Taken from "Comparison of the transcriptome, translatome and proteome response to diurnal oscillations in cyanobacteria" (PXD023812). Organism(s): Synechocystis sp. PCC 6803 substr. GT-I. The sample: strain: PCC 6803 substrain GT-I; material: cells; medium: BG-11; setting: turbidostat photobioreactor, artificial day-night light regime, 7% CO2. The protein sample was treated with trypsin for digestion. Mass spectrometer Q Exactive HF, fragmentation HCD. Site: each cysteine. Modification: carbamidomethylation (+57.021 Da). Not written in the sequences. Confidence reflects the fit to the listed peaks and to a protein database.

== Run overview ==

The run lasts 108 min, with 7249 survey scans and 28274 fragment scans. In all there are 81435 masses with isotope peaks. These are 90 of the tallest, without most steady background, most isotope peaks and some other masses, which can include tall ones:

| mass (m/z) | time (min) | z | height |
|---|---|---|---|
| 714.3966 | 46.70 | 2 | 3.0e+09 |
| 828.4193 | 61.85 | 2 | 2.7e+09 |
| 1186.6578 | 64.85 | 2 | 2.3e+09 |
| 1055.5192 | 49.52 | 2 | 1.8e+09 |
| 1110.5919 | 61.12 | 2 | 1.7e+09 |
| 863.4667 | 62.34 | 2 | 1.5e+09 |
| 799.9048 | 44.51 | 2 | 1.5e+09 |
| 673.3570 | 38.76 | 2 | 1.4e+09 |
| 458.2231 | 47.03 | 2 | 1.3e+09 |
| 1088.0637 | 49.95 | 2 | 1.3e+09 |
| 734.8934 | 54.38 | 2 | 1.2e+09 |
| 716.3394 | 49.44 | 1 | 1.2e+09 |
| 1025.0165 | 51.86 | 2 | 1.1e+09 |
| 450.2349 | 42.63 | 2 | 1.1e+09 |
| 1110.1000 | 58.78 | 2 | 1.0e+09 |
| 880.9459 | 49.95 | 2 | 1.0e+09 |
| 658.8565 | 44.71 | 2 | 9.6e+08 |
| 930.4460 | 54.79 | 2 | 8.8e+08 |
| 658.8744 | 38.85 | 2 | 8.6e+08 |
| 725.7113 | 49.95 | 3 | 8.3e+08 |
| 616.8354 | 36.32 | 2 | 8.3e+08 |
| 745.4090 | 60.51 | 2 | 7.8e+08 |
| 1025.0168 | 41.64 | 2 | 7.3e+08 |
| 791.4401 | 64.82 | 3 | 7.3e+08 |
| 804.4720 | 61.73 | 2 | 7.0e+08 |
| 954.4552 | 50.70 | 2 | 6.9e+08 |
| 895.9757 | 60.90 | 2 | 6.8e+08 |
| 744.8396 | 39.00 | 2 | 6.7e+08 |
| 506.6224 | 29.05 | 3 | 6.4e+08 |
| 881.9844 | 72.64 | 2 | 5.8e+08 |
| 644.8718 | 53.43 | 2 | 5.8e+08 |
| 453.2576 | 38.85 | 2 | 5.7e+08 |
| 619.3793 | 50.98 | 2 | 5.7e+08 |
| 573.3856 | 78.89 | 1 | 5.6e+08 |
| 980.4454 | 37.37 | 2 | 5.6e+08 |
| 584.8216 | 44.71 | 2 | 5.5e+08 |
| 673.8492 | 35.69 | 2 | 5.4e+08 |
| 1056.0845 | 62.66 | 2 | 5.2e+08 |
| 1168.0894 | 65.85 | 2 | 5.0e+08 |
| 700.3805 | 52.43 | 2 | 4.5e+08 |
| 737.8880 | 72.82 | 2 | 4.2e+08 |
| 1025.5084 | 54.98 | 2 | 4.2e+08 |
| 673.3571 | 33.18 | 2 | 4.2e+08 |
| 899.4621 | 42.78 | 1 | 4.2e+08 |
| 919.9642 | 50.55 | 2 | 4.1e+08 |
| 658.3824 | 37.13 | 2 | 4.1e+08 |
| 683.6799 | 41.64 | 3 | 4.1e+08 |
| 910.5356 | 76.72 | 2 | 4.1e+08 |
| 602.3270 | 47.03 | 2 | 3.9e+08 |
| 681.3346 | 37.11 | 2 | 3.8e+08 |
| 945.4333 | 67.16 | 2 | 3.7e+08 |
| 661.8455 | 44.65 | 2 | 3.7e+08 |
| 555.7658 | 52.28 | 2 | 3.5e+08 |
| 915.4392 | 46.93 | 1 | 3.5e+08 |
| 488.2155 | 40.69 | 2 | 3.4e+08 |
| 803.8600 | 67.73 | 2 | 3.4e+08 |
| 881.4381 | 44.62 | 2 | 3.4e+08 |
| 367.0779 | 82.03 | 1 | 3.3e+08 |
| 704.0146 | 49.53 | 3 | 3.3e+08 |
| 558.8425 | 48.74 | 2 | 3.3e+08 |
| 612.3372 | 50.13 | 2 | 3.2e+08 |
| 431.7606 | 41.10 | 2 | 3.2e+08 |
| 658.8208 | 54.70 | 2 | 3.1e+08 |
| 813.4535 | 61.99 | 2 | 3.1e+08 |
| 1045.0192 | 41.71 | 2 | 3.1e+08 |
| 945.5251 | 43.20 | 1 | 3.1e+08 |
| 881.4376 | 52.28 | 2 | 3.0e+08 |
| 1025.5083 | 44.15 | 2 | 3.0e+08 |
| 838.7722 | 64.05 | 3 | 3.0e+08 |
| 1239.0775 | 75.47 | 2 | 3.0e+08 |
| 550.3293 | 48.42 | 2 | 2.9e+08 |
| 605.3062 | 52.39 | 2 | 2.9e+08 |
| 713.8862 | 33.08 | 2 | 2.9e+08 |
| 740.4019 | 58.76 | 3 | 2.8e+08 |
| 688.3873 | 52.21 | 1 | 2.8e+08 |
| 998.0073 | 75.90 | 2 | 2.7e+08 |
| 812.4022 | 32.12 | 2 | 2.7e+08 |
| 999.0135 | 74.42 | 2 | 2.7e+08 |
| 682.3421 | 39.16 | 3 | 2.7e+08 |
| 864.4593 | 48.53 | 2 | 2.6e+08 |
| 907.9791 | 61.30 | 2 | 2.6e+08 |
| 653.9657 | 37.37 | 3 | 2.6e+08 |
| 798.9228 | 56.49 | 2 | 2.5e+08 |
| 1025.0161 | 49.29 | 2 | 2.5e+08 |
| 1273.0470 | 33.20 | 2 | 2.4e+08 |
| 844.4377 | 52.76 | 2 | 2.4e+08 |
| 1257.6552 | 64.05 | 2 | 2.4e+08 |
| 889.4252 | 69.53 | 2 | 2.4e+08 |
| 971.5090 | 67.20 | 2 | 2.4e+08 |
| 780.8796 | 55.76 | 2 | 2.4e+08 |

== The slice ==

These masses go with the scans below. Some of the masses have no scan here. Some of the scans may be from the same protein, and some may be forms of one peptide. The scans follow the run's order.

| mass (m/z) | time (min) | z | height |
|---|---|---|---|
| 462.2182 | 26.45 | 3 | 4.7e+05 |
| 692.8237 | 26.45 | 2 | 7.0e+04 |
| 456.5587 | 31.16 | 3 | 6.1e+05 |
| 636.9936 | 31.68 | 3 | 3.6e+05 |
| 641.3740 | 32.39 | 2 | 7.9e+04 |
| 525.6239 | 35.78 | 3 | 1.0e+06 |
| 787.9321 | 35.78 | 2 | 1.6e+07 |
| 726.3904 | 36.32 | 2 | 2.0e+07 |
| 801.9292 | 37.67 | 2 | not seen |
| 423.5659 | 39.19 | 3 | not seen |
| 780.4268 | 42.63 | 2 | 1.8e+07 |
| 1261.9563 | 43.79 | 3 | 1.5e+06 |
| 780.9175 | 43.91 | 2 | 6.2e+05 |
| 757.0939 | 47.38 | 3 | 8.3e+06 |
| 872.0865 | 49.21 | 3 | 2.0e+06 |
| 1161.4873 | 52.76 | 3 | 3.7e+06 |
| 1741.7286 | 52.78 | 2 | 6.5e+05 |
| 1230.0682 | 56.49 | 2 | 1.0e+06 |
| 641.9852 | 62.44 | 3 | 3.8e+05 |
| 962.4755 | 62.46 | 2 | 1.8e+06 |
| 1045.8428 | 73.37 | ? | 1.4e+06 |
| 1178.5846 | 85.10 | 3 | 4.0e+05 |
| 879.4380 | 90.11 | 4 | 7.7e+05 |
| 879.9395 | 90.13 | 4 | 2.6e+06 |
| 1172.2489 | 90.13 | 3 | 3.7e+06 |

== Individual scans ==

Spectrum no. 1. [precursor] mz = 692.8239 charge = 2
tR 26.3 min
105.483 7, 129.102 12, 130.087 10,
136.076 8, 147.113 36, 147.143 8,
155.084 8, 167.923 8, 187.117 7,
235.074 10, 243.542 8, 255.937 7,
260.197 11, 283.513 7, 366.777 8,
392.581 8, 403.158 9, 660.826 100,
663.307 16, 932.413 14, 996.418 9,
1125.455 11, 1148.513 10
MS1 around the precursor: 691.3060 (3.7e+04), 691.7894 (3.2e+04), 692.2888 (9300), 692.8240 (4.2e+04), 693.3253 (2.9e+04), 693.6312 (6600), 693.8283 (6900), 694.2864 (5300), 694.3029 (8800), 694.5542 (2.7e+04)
Assignments:
- precursor-CH4SO 2+, 660.83
- y1, 147.11
- b5, 663.31
- b8-CH4SO, 932.41
- y1-H2O, 129.10
- b9, 1125.46
- y2, 260.20
- y1-NH3, 130.09
- b8, 996.42
- immonium Y, 136.08
Interpretation: YLDRN[Deamidated]AM[Oxidation]DELK, probable, 85%

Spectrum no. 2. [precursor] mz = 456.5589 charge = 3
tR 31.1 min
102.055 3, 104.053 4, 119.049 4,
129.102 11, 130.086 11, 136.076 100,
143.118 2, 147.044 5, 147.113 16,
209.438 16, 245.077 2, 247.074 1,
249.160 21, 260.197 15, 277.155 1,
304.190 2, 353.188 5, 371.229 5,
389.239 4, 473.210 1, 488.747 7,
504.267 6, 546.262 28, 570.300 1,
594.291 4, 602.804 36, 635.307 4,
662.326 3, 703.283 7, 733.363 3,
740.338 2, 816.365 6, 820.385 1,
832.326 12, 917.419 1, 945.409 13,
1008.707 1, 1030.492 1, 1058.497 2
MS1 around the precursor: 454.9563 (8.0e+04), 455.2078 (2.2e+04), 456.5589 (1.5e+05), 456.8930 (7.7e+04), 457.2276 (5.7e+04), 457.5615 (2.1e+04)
Assignments:
- immonium Y, 136.08
- y10 2+, 602.80
- y9 2+, 546.26
- a2, 249.16
- y1, 147.11
- y2, 260.20
- y1-NH3, 130.09
- y1-H2O, 129.10
- y8 2+, 488.75
- y4, 504.27
- y3-H2O, 371.23
- y5, 635.31
- y3, 389.24
- immonium M, 104.05
- y10-NH3 2+, 594.29
- b6, 733.36
- immonium E, 102.06
- b5, 662.33
- int(DE), 245.08
- b2, 277.16
- int(MD), 247.07
- y7, 820.39
Interpretation: YLDRNAMDELK, secure, 99%

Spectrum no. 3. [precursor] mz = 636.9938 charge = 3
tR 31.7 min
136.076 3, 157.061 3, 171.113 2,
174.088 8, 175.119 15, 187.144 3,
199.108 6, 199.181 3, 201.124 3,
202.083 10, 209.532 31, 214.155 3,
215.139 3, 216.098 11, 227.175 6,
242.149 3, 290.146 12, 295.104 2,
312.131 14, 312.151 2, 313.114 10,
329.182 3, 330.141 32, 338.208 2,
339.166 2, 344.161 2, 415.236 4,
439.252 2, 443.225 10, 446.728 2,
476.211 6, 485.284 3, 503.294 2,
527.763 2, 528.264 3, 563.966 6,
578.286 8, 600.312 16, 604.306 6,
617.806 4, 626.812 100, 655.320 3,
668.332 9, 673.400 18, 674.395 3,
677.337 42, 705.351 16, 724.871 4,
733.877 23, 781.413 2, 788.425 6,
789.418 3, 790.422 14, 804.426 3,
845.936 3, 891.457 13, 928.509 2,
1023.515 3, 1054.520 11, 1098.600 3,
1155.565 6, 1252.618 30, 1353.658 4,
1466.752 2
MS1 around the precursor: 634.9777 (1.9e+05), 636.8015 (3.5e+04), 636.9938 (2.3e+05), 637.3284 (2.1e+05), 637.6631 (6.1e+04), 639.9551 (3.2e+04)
Assignments:
- y11 2+, 626.81
- y12 2+, 677.34
- b3, 330.14
- y11, 1252.62
- y13 2+, 733.88
- y6, 705.35
- y1, 175.12
- b3-H2O, 312.13
- y14 2+, 790.42
- y8, 891.46
- y2, 290.15
- int(SQ), 216.10
- y9, 1054.52
- b2, 202.08
- b3-NH3, 313.11
- b4, 443.23
- y12-H2O 2+, 668.33
- a2, 174.09
- y10 2+, 578.29
- int(TP), 199.11
- y5, 604.31
- y10, 1155.57
- y4, 476.21
- int(IL), 227.18
- y13-H2O 2+, 724.87
- y11-H2O 2+, 617.81
- y12, 1353.66
- int(LT-CO), 187.14
- int(VT), 201.12
- immonium Y, 136.08
- y7, 804.43
- y15-NH3 2+, 845.94
- int(QI-CO), 214.16
- int(SQI), 329.18
- int(IL-CO), 199.18
- int(LT), 215.14
- int(QI), 242.15
- y9 2+, 527.76
- int(TP-CO), 171.11
- y14-H2O 2+, 781.41
- y13, 1466.75
Interpretation: NSQILTPTYSVTKGEDR, secure, 99%

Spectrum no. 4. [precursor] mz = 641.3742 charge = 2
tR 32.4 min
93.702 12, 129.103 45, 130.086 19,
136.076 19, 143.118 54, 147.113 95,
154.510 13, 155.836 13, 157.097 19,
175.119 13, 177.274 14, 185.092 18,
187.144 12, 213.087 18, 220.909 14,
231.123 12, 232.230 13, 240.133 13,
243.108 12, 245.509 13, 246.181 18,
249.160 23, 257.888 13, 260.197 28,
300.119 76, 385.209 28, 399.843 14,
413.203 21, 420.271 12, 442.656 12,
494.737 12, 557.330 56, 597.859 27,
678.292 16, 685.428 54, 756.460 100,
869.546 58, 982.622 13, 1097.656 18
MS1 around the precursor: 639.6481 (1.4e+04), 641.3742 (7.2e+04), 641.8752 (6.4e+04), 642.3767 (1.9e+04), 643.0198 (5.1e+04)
Assignments:
- y7, 756.46
- y1, 147.11
- b3, 300.12
- y8, 869.55
- y5, 557.33
- y6, 685.43
- y1-H2O, 129.10
- a4, 385.21
- y2, 260.20
- y11 2+, 597.86
- b4, 413.20
- a2, 157.10
- y1-NH3, 130.09
- b2, 185.09
- y10, 1097.66
- int(PD), 213.09
- y9, 982.62
Interpretation: SPDLLAKPAEIK, secure, 99%

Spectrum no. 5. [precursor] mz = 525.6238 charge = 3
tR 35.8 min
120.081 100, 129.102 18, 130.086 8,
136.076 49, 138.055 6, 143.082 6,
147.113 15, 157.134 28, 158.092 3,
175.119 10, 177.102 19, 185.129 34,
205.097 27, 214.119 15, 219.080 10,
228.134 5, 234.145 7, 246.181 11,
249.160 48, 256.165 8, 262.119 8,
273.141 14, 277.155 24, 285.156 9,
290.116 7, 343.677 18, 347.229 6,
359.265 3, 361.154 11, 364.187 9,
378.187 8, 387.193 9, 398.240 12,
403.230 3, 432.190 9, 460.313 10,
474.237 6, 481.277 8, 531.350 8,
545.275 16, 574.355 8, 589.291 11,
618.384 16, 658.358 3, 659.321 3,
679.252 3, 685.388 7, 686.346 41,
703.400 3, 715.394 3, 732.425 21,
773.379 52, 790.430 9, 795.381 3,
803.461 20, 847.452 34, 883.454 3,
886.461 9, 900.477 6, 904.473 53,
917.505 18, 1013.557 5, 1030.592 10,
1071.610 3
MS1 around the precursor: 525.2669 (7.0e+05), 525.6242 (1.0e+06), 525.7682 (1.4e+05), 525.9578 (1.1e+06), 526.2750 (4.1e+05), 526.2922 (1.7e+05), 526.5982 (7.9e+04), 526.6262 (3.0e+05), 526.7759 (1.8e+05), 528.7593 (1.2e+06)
Assignments:
- b2, 185.13
- a2, 157.13
- y7, 732.43
- y8, 803.46
- y9, 917.51
- y1-H2O, 129.10
- y6, 618.38
- b6, 545.28
- y1, 147.11
- int(AAA), 214.12
- b5, 398.24
- y2, 246.18
- int(AAAM[Oxidation]), 361.15
- y4, 460.31
- y10, 1030.59
- int(AAAA), 285.16
- y1-NH3, 130.09
- y5, 531.35
- b3, 256.17
- b6-CH4SO, 481.28
- int(AAM[Oxidation]), 290.12
- y9-NH3, 900.48
- y10-NH3, 1013.56
- y3, 359.27
- y7-NH3, 715.39
- b7, 658.36
Interpretation: IAAAAM[Oxidation]INANSATIVK, secure, 99%
Probable co-eluting peptide: YLSPGELDR [z=2] - y1 175.12, b2 277.16, b3 364.19, y3 403.23, y5 589.29, y6 686.35, y7 773.38, y8 886.46

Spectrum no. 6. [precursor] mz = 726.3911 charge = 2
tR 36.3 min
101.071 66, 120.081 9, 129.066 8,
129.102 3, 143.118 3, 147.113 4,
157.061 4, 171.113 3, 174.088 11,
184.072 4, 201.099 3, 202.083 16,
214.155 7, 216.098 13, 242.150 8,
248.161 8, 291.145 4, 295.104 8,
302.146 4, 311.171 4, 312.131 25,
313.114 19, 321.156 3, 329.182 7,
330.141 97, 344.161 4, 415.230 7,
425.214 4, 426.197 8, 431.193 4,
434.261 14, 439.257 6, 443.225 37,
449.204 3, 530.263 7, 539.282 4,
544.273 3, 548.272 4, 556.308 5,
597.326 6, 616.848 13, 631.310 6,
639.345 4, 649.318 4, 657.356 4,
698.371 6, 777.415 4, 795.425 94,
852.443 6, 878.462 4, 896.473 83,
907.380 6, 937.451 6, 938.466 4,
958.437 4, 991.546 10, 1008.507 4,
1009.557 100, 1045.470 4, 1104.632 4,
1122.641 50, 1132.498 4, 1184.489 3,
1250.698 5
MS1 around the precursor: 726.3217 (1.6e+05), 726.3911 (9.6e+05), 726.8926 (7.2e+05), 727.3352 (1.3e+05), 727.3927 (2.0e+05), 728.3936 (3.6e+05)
Compared with scan 3, this peptide measures about 457.19 Da lighter. The peaks in common include scan 3's b2, b3 and b4. Moved by the same mass: that scan's y5 to 147.11 (y1 here), y6 to 248.16 (y2 here), y8 to 434.26 (y4 here), y9 to 597.33 (y5 here), y10 to 698.37 (y6 here).
Assignments:
- y9, 1009.56
- b3, 330.14
- y7, 795.43
- y8, 896.47
- immonium Q, 101.07
- y10, 1122.64
- b4, 443.23
- b3-H2O, 312.13
- b3-NH3, 313.11
- b2, 202.08
- y4, 434.26
- int(SQ), 216.10
- y11-H2O 2+, 616.85
- a2, 174.09
- y9-H2O, 991.55
- b4-NH3, 426.20
- int(QI), 242.15
- y2, 248.16
- int(QI-CO), 214.16
- int(SQI), 329.18
- a4, 415.23
- y6, 698.37
- y5, 597.33
- y11, 1250.70
- b5, 556.31
- b4-H2O, 425.21
- int(PTYSVT), 649.32
- y10-H2O, 1104.63
- b2-H2O, 184.07
- b6-H2O, 639.35
- int(PTYSV), 548.27
- b5-NH3, 539.28
- b6, 657.36
- y1, 147.11
- y7-H2O, 777.42
- a3, 302.15
- y8-H2O, 878.46
- int(SQI-H2O), 311.17
- int(PTYS), 449.20
- y1-H2O, 129.10
Interpretation: NSQILTPTYSVTK, secure, 99%

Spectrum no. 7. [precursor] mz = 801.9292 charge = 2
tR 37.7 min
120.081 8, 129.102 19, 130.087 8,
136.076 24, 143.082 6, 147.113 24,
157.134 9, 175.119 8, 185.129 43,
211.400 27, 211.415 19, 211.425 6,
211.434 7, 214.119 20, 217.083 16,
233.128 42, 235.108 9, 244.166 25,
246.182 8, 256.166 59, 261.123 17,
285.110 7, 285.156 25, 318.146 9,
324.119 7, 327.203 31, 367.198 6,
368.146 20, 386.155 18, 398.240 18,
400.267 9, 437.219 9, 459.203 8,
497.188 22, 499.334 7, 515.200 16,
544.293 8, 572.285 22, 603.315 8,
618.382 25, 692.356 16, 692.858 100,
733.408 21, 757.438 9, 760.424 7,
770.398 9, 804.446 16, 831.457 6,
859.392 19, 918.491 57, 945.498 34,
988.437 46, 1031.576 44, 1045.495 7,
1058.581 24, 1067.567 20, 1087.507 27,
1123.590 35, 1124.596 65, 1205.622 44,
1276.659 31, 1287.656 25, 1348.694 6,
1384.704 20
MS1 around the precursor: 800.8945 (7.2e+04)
Assignments:
- b3, 256.17
- y11, 1205.62
- b2, 185.13
- y9, 945.50
- y12, 1276.66
- b4, 327.20
- int(AAAA), 285.16
- y1, 147.11
- y10, 1058.58
- int(AAA), 214.12
- y1-H2O, 129.10
- b5, 398.24
- a2, 157.13
- y1-NH3, 130.09
- y2, 246.18
- y11 2+, 603.32
- y7, 760.42
- y8, 831.46
Interpretation: IAAAAM[Oxidation]INANS[Formyl]ATIVK, outside chance, 35% / IAAAAM[Oxidation]INANSAT[Formyl]IVK, outside chance, 25%
The site of the modification is ambiguous.

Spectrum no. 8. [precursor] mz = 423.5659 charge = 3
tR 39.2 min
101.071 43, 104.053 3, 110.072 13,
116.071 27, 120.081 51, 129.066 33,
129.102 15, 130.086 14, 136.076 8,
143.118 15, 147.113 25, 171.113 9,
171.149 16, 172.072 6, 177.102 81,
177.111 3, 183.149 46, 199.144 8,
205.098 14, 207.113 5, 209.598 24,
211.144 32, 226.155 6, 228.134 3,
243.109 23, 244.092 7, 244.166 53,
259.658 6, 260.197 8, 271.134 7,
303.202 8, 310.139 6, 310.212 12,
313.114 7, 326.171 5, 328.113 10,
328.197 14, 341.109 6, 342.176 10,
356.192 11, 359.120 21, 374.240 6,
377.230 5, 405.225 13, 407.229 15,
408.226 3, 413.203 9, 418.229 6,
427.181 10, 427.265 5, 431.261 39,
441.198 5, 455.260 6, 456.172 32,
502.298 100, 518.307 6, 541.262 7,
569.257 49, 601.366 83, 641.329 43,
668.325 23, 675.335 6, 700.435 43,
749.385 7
Assignments:
- y5, 502.30
- y6, 601.37
- b6, 569.26
- int(PI-CO), 183.15
- y7, 700.44
- a2, 101.07
- y4, 431.26
- b2, 129.07
- int(PI), 211.14
- b5, 456.17
- y1, 147.11
- int(AGN), 243.11
- b7, 668.33
- b4, 359.12
- int(VV-CO), 171.15
- int(VA-CO), 143.12
- y1-H2O, 129.10
- y1-NH3, 130.09
- int(PIV), 310.21
- int(AGNI), 356.19
- int(VAGN), 342.18
- int(DDP), 328.11
- int(VA), 171.11
- int(VV), 199.14
- y2, 260.20
- a6, 541.26
- b3, 244.09
- b8-H2O, 749.39
- int(GN), 172.07
- b4-H2O, 341.11
- y3, 374.24
- int(DDPI), 441.20
- int(DPI), 326.17
- int(NI), 228.13
Interpretation: GADDPIVVAGNIK, secure, 99%

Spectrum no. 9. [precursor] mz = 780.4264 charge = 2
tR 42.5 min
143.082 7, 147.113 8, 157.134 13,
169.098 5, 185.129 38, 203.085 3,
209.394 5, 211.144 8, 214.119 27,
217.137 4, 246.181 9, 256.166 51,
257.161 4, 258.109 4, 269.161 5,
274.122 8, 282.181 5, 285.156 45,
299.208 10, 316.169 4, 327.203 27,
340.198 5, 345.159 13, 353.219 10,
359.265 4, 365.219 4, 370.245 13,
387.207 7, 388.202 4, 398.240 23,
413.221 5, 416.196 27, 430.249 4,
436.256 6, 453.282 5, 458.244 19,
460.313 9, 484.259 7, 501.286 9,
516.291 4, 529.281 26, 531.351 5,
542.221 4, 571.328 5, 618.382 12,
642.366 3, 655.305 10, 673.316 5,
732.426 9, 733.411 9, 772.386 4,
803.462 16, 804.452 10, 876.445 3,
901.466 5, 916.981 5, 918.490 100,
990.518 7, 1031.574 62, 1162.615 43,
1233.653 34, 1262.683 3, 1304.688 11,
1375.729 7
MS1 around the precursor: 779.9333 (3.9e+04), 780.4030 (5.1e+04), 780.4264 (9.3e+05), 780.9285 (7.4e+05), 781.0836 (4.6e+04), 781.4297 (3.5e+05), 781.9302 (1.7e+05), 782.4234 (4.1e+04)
Compared with scan 5, this peptide measures about 15.01 Da lighter. The peaks in common include scan 5's y1, y2, y3, y4, y5, y6, y7 and y8.
Assignments:
- y9, 918.49
- y10, 1031.57
- b3, 256.17
- int(AAAA), 285.16
- y11, 1162.62
- b2, 185.13
- y12, 1233.65
- b4, 327.20
- int(AAA), 214.12
- b6, 529.28
- b5, 398.24
- y8, 803.46
- int(AAAM), 345.16
- a5, 370.25
- a2, 157.13
- y6, 618.38
- y13, 1304.69
- a4, 299.21
- y7, 732.43
- a6, 501.29
- y4, 460.31
- y2, 246.18
- y1, 147.11
- int(AAM), 274.12
- y14, 1375.73
- int(AAMI), 387.21
- int(AA), 143.08
- y9-NH3, 901.47
- y5, 531.35
- y10 2+, 516.29
- y3, 359.27
- int(AMI), 316.17
- int(AM), 203.09
- b7, 642.37
Interpretation: IAAAAMIN[Deamidated]ANSATIVK, favoured, 75% / IAAAAMINAN[Deamidated]SATIVK, outside chance, 25%
The site of the modification is ambiguous.

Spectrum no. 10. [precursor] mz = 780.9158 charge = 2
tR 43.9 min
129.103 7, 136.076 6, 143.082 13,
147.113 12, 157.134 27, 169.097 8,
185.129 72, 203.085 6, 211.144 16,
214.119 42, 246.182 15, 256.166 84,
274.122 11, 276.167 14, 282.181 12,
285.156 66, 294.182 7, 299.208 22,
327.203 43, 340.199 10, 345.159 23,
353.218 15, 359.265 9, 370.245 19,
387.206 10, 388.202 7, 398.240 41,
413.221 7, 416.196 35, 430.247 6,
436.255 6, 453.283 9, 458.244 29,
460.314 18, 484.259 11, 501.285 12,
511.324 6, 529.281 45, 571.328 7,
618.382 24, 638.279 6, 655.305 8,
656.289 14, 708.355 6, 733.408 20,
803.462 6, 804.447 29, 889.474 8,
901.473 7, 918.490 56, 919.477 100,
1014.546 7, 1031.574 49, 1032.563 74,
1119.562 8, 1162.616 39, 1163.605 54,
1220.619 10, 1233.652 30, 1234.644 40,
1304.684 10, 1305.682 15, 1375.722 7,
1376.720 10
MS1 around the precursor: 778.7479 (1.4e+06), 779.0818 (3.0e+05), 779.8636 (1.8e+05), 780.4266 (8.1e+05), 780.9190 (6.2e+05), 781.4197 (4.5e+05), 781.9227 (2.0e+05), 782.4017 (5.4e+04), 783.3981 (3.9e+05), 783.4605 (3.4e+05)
Relative to scan 5, the neutral mass is about 14.03 Da lighter. Shared peaks include scan 5's b2, b3, b5, y1, y2, y3, y4 and y6.
Assignments:
- y9, 919.48
- b3, 256.17
- y10, 1032.56
- b2, 185.13
- int(AAAA), 285.16
- y11, 1163.61
- b6, 529.28
- b4, 327.20
- int(AAA), 214.12
- b5, 398.24
- y12, 1234.64
- y8, 804.45
- a2, 157.13
- y6, 618.38
- int(AAAM), 345.16
- a4, 299.21
- y7, 733.41
- a5, 370.25
- y4, 460.31
- y2, 246.18
- y13, 1305.68
- int(AA), 143.08
- a6, 501.29
- y1, 147.11
- int(AAM), 274.12
- y14, 1376.72
- int(AAMI), 387.21
- y3, 359.27
- y10-H2O, 1014.55
- y1-H2O, 129.10
- int(AM), 203.09
Interpretation: IAAAAMIN[Deamidated]AN[Deamidated]SATIVK, probable, 85% / IAAAAMINAN[Deamidated]SATIVK picked at isotope +1, outside chance, 10%
The extra dalton could be deamidation or an isotope peak.

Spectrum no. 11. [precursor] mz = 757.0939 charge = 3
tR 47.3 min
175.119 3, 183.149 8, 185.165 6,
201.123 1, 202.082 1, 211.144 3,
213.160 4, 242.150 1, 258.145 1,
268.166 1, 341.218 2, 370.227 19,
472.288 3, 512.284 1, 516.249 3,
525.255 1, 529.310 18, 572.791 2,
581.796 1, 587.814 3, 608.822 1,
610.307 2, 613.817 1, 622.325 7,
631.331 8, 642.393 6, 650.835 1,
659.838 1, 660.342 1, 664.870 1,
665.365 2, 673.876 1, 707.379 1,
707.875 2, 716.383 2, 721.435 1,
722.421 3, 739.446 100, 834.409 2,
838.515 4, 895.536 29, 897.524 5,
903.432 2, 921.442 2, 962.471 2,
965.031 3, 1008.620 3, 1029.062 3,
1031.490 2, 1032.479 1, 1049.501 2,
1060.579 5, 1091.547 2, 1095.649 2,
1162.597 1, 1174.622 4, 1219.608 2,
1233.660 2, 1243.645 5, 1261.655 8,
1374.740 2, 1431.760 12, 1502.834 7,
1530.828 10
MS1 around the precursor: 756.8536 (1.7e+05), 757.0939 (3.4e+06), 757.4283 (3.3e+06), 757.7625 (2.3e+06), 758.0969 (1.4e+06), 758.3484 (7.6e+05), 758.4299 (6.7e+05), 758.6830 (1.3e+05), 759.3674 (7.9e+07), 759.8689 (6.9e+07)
Assignments:
- y7, 739.45
- y9, 895.54
- y7 2+, 370.23
- y5, 529.31
- b13, 1431.76
- b14, 1530.83
- b11, 1261.66
- int(PI-CO), 183.15
- b11 2+, 631.33
- b11-H2O 2+, 622.33
- a14, 1502.83
- a2, 185.17
- y6, 642.39
- b9, 1060.58
- b8, 897.52
- b11-H2O, 1243.65
- b2, 213.16
- b10, 1174.62
- y8, 838.52
- y19 2+, 1029.06
- int(PI), 211.14
- b10 2+, 587.81
- y4, 472.29
- y10, 1008.62
- y18 2+, 965.03
- y1, 175.12
- y7-NH3, 722.42
- b13 2+, 716.38
- b13-NH3 2+, 707.88
- b3, 341.22
- b12, 1374.74
- y11, 1095.65
- a11, 1233.66
- y7-H2O, 721.44
- int(LQ), 242.15
- int(SLG), 258.15
- y5-NH3, 512.28
- b13-H2O 2+, 707.38
- int(NS), 202.08
- int(SL), 201.12
- int(PIG), 268.17
Interpretation: VLQGLRETYNSLGVPIGPTVR, secure, 99%

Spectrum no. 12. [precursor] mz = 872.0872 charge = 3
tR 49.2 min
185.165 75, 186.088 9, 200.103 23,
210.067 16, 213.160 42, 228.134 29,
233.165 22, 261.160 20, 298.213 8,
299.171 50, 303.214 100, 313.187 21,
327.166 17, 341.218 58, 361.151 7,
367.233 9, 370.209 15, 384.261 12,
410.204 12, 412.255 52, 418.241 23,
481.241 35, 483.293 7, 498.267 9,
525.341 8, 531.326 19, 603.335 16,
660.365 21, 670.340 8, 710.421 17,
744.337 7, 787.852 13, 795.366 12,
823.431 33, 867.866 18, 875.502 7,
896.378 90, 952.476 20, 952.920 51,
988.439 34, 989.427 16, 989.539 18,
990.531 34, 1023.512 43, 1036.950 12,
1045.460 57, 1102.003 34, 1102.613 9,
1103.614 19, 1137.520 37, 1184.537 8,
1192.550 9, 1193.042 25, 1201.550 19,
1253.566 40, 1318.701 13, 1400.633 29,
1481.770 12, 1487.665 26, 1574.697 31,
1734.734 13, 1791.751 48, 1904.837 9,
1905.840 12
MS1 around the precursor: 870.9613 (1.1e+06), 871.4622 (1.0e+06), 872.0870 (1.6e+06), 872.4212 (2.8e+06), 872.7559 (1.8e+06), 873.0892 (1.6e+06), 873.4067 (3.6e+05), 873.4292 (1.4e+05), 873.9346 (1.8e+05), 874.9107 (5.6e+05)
Assignments:
- y2, 303.21
- y15 2+, 896.38
- a2, 185.17
- b3, 341.22
- y18 2+, 1045.46
- b4, 412.26
- y16 2+, 952.92
- int(VQA), 299.17
- y15, 1791.75
- y8, 1023.51
- b2, 213.16
- y10, 1253.57
- y20 2+, 1137.52
- y17 2+, 988.44
- y19 2+, 1102.00
- y6, 823.43
- y13, 1574.70
- int(VQ), 228.13
- y11, 1400.63
- y12, 1487.67
- y21-NH3 2+, 1193.04
- y3, 418.24
- int(QA), 200.10
- y5, 660.37
- int(QAL), 313.19
- y7, 952.48
- y21 2+, 1201.55
- y4, 531.33
- y14 2+, 867.87
- b7, 710.42
- int(ALNA), 370.21
- y13 2+, 787.85
- y14, 1734.73
- y18-NH3 2+, 1036.95
- y16 13C, 1905.84
- a4, 384.26
- int(NA), 186.09
- y16, 1904.84
- y21-H2O 2+, 1192.55
- b5, 525.34
- y12 2+, 744.34
Interpretation: IVQALNALGCSSFDDAEYEIDKR, secure, 99%

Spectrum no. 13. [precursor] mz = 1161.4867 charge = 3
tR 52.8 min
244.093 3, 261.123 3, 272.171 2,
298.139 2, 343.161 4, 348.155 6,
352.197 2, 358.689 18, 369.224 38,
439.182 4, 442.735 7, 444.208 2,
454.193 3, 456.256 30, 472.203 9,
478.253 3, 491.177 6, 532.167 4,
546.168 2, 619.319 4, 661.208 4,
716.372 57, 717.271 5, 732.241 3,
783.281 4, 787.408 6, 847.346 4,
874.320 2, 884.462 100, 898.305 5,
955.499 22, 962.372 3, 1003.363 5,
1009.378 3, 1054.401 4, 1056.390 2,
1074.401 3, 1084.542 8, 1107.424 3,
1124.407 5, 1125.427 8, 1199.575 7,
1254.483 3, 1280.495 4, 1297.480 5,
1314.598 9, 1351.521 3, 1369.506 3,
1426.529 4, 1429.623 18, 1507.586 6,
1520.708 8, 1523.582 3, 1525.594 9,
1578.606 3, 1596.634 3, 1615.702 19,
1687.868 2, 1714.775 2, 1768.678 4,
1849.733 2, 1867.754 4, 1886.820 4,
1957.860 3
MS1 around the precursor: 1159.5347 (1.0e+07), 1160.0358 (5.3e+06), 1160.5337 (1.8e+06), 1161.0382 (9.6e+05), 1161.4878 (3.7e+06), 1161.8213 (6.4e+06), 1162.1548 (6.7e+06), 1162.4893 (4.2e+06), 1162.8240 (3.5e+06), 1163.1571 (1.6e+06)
Assignments:
- y8, 884.46
- y6, 716.37
- y3, 369.22
- y4, 456.26
- y9, 955.50
- y14, 1615.70
- y13, 1429.62
- y6 2+, 358.69
- b5, 472.20
- b14, 1525.59
- y12, 1314.60
- y10, 1084.54
- b10, 1125.43
- y8 2+, 442.74
- y11, 1199.58
- int(PYS), 348.16
- b14-H2O, 1507.59
- y7, 787.41
- int(PDYD), 491.18
- int(PEPDYD), 717.27
- b18, 1867.75
- b4, 343.16
- y5, 619.32
- b8, 847.35
- b17, 1768.68
- int(WDDD), 532.17
- int(PEPD), 439.18
- b13, 1426.53
- y17, 1886.82
- int(PDYDYE), 783.28
- y9 2+, 478.25
- b9, 962.37
- int(PY), 261.12
- int(AGD), 244.09
- b15, 1596.63
- b5-H2O, 454.19
- b11, 1254.48
- y18, 1957.86
- b12, 1369.51
- b10-H2O, 1107.42
- b18-H2O, 1849.73
- y2, 272.17
- int(APE), 298.14
- y15, 1714.78
- y3-NH3, 352.20
- a5, 444.21
Interpretation: SSAPEPDYDYEDGVAGDVWDDDEAPAPYSPPR, secure, 99%

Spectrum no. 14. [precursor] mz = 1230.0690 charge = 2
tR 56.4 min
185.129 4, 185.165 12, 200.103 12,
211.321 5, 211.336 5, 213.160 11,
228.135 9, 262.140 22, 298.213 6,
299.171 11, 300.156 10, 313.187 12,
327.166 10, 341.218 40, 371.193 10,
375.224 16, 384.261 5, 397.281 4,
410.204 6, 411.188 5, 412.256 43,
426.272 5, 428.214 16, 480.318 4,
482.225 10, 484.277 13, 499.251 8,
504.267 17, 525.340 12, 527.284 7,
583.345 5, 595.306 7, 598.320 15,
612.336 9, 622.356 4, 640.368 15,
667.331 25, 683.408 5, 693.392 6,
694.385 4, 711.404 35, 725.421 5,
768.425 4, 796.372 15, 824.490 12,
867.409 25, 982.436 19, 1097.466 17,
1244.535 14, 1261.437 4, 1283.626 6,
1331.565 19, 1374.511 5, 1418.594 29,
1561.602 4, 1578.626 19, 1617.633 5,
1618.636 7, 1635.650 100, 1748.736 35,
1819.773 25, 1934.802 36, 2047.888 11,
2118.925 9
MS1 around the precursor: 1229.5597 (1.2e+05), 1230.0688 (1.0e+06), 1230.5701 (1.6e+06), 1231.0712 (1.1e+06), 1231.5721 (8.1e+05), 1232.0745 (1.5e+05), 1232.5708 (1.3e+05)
Relative to scan 12, this peptide measures about 155.12 Da lighter. Shared peaks include that scan's b2, b3, b4 and b5.
Assignments:
- y14, 1635.65
- b4, 412.26
- b3, 341.22
- y17, 1934.80
- y15, 1748.74
- b7, 711.40
- y12, 1418.59
- y16, 1819.77
- y7, 867.41
- y5, 667.33
- y2, 262.14
- y8, 982.44
- y13, 1578.63
- y11, 1331.57
- y4, 504.27
- y9, 1097.47
- y3, 375.22
- int(QALN[Deamidated]), 428.21
- y6, 796.37
- b6, 640.37
- y10, 1244.54
- a2, 185.17
- int(QA), 200.10
- int(QAL), 313.19
- b8, 824.49
- b5, 525.34
- int(VQA), 299.17
- y18, 2047.89
- b2, 213.16
- int(ALN[Deamidated]), 300.16
- int(ALN[Deamidated]A), 371.19
- int(VQ), 228.14
- y19, 2118.93
- y14-NH3, 1618.64
- b7-H2O, 693.39
- a7, 683.41
- a4, 384.26
- y14-H2O, 1617.63
- b7-NH3, 694.39
- int(AL), 185.13
- y13-NH3, 1561.60
- b6-H2O, 622.36
Interpretation: IVQALN[Deamidated]ALGCSSFDDAEYEIDK, secure, 99%

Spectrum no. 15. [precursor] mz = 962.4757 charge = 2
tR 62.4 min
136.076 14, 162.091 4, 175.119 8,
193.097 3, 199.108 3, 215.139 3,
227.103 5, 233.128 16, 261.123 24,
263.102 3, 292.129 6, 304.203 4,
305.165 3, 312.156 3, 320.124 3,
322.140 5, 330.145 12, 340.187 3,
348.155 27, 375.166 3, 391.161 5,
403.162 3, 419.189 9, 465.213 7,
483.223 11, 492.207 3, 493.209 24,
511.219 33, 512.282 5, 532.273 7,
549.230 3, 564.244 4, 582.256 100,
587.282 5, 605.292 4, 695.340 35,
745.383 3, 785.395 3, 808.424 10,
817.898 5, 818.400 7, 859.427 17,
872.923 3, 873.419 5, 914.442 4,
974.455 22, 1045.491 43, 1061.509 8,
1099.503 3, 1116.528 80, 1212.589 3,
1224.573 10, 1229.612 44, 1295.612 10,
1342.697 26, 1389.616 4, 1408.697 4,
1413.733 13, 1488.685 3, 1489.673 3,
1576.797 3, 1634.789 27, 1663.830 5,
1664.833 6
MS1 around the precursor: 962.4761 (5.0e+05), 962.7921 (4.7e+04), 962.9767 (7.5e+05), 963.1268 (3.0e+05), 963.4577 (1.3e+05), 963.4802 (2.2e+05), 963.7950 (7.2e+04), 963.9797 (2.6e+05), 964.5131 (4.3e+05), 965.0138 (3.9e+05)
Assignments:
- b5, 582.26
- y10, 1116.53
- y11, 1229.61
- y9, 1045.49
- b6, 695.34
- b4, 511.22
- b3, 348.16
- y12, 1342.70
- b2, 261.12
- b4-H2O, 493.21
- y8, 974.46
- y7, 859.43
- a2, 233.13
- immonium Y, 136.08
- y13, 1413.73
- b3-H2O, 330.15
- a4, 483.22
- b7, 808.42
- y3, 419.19
- y1, 175.12
- y4, 532.27
- y15 13C, 1664.83
- y15, 1663.83
- int(ASY), 322.14
- a1, 162.09
- b5-H2O, 564.24
- y10-NH3, 1099.50
- y6, 745.38
- y14, 1576.80
- y11-NH3, 1212.59
Interpretation: [Delta:H(2)C(2)]-YASYALIAADNNVLDER, probable, 90%

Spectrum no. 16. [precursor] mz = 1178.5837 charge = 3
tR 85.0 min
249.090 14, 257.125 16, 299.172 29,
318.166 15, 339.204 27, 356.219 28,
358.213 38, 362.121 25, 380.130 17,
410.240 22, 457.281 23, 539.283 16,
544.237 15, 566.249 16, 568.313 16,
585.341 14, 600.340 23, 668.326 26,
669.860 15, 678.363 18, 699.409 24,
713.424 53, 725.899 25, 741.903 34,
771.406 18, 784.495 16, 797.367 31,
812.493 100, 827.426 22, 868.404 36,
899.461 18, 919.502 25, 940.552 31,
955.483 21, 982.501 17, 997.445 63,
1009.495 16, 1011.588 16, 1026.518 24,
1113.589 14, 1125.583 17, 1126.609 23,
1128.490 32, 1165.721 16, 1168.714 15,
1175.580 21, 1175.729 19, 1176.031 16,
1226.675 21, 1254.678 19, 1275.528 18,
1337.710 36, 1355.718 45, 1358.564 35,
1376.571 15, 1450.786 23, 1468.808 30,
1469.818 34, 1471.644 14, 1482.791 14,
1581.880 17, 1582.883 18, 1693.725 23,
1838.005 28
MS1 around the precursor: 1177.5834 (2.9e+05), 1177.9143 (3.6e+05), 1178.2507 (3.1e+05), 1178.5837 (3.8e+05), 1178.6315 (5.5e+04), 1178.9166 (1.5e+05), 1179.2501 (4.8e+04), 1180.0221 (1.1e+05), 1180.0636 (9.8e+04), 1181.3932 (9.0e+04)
Assignments:
- b7, 812.49
- b6, 713.42
- b12, 1355.72
- int(PFL), 358.21
- b12-H2O, 1337.71
- b13 13C, 1469.82
- b8, 940.55
- b13, 1468.81
- int(VQA), 299.17
- b3, 356.22
- b17, 1838.01
- int(PAAV), 339.20
- int(MM[Oxidation]T-H2O), 362.12
- int(PFLV), 457.28
- b5, 600.34
- b10, 1126.61
- b13-H2O, 1450.79
- y16, 1693.73
- int(PAAVA), 410.24
- a11, 1226.68
- b11, 1254.68
- b14 13C, 1582.88
- int(MM[Oxidation]T), 380.13
- b14, 1581.88
- int(PAAVAE), 539.28
- int(GQA), 257.13
- b9, 1011.59
- y5, 566.25
- a7, 784.50
- y3, 318.17
- int(PFLVQ), 585.34
Interpretation: LLEPFLVQADQTILGQAPAAVAEEEAEMM[Oxidation]TLGE picked at isotope +3, probable, 85% / LLEPFLVQADQTILGQAPAAVAEEEAEM[Oxidation]MTLGE picked at isotope +3, outside chance, 5%
The site of the modification is ambiguous.

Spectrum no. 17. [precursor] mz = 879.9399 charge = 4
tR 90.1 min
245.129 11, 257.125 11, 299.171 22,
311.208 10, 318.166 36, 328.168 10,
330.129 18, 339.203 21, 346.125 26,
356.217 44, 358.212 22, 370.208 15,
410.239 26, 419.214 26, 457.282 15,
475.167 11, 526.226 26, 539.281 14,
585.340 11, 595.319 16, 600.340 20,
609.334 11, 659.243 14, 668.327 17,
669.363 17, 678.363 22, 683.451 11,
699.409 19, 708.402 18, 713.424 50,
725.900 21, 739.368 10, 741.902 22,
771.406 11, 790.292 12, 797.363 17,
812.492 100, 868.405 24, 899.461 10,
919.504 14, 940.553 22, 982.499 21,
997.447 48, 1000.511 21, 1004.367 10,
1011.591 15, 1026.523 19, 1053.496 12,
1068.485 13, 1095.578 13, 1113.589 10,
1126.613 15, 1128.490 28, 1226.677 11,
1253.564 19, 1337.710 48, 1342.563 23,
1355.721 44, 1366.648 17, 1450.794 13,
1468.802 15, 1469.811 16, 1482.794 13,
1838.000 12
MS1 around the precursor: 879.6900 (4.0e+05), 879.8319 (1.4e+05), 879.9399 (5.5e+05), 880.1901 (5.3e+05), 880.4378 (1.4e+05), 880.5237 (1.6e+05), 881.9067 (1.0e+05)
Assignments:
- b7, 812.49
- b6, 713.42
- b12-H2O, 1337.71
- b12, 1355.72
- b3, 356.22
- y3, 318.17
- y4, 419.21
- int(PAAVA), 410.24
- int(VQA), 299.17
- b8, 940.55
- int(PFL), 358.21
- int(PAAV), 339.20
- b5, 600.34
- int(AEE), 330.13
- b13 13C, 1469.81
- b10, 1126.61
- b13, 1468.80
- int(LGQA), 370.21
- b9, 1011.59
- int(PFLV), 457.28
- int(PAAVAE), 539.28
- b13-H2O, 1450.79
- b17, 1838.00
- int(GQA), 257.13
- int(PFLVQ), 585.34
Interpretation: LLEPFLVQADQTILGQAPAAVAEEEAEMMTLGE picked at isotope +2, probable, 90%

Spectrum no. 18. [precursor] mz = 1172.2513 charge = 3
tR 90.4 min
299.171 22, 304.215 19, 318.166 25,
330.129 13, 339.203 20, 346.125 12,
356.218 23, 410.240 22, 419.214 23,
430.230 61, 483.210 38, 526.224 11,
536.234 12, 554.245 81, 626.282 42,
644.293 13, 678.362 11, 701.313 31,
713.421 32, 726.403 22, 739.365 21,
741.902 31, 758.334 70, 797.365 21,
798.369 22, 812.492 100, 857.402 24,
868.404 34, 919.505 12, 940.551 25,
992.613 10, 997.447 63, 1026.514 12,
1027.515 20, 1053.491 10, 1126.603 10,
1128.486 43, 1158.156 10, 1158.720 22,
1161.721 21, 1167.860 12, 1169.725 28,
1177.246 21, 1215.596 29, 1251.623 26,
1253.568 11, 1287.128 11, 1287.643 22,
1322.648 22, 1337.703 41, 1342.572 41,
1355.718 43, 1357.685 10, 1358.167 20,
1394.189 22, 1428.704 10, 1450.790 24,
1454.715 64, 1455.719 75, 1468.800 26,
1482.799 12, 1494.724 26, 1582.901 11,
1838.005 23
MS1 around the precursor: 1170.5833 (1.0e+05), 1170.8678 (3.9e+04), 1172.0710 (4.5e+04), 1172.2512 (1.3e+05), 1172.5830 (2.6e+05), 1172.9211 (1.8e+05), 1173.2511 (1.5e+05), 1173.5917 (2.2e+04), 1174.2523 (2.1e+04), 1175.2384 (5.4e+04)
Assignments:
- b7, 812.49
- b12, 1355.72
- b12-H2O, 1337.70
- b6, 713.42
- b13, 1468.80
- b8, 940.55
- y3, 318.17
- b13-H2O, 1450.79
- y4, 419.21
- b17, 1838.01
- b3, 356.22
- int(PAAVA), 410.24
- int(VQA), 299.17
- int(PAAV), 339.20
- int(AEE), 330.13
- b10, 1126.60
Interpretation: LLEPFLVQADQTILGQAPAAVAEEEAEMMTLGE, probable, 90%

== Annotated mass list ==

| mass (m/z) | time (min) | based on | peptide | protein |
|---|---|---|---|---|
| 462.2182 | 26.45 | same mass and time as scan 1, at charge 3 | YLDRN[Deamidated]AM[Oxidation]DELK | apcF |
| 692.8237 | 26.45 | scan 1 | YLDRN[Deamidated]AM[Oxidation]DELK | apcF |
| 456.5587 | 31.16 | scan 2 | YLDRNAMDELK | apcF |
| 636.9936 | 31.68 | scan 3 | NSQILTPTYSVTKGEDR | yidC |
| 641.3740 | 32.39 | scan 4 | SPDLLAKPAEIK | sll1783 |
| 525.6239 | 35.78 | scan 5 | IAAAAM[Oxidation]INANSATIVK | apcF |
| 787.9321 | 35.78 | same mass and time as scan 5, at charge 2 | IAAAAM[Oxidation]INANSATIVK | apcF |
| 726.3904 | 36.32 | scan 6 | NSQILTPTYSVTK | yidC |
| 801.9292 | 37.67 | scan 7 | IAAAAM[Oxidation]INANS[Formyl]ATIVK (only a guess) | apcF, if the peptide is right |
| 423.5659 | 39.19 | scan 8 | GADDPIVVAGNIK | sll1783 |
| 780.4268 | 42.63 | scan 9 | IAAAAMIN[Deamidated]ANSATIVK (site uncertain) | apcF |
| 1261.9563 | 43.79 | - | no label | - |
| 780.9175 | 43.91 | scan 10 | IAAAAMIN[Deamidated]AN[Deamidated]SATIVK | apcF |
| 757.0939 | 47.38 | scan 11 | VLQGLRETYNSLGVPIGPTVR | apcF |
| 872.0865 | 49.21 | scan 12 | IVQALNALGCSSFDDAEYEIDKR | Ssr1853 protein (P72639) |
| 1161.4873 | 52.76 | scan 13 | SSAPEPDYDYEDGVAGDVWDDDEAPAPYSPPR | Slr1220 protein (P73463) |
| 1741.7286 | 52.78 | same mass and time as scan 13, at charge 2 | SSAPEPDYDYEDGVAGDVWDDDEAPAPYSPPR | Slr1220 protein (P73463) |
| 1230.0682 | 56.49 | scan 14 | IVQALN[Deamidated]ALGCSSFDDAEYEIDK | Ssr1853 protein (P72639) |
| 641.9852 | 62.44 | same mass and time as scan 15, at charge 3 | [Delta:H(2)C(2)]-YASYALIAADNNVLDER | apcF |
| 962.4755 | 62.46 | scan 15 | [Delta:H(2)C(2)]-YASYALIAADNNVLDER | apcF |
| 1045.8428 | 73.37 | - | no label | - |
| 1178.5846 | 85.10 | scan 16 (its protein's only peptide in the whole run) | LLEPFLVQADQTILGQAPAAVAEEEAEMM[Oxidation]TLGE picked at isotope +3 (site uncertain) | Slr0146 protein (P74445) (rests on one peptide) |
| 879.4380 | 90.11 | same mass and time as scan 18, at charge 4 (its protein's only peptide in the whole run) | LLEPFLVQADQTILGQAPAAVAEEEAEMMTLGE | Slr0146 protein (P74445) (rests on one peptide) |
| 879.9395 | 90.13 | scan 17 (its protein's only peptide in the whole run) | LLEPFLVQADQTILGQAPAAVAEEEAEMMTLGE picked at isotope +2 | Slr0146 protein (P74445) (rests on one peptide) |
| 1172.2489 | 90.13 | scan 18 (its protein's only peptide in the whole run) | LLEPFLVQADQTILGQAPAAVAEEEAEMMTLGE | Slr0146 protein (P74445) (rests on one peptide) |

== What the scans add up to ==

- Scans 1, 2, 5, 9, 10, 11 and 15: 4 peptides of Allophycocyanin subunit beta-18 (apcF, P74551). These scans cover residues 18-28, 38-53 and 92-129 of its 169 residues. Scan 7 may belong here too.
- Scans 3 and 6: 2 peptides of Membrane protein insertase YidC (yidC, P74155). These scans cover residues 199-215 of its 384 residues.
- Scans 4 and 8: 2 peptides of Uncharacterized protein sll1783 (sll1783, P73602). These scans cover residues 45-57 and 126-137 of its 147 residues.
- Scans 12 and 14: 2 peptides of Ssr1853 protein (ssr1853, P72639). These scans cover residues 41-63 of its 95 residues.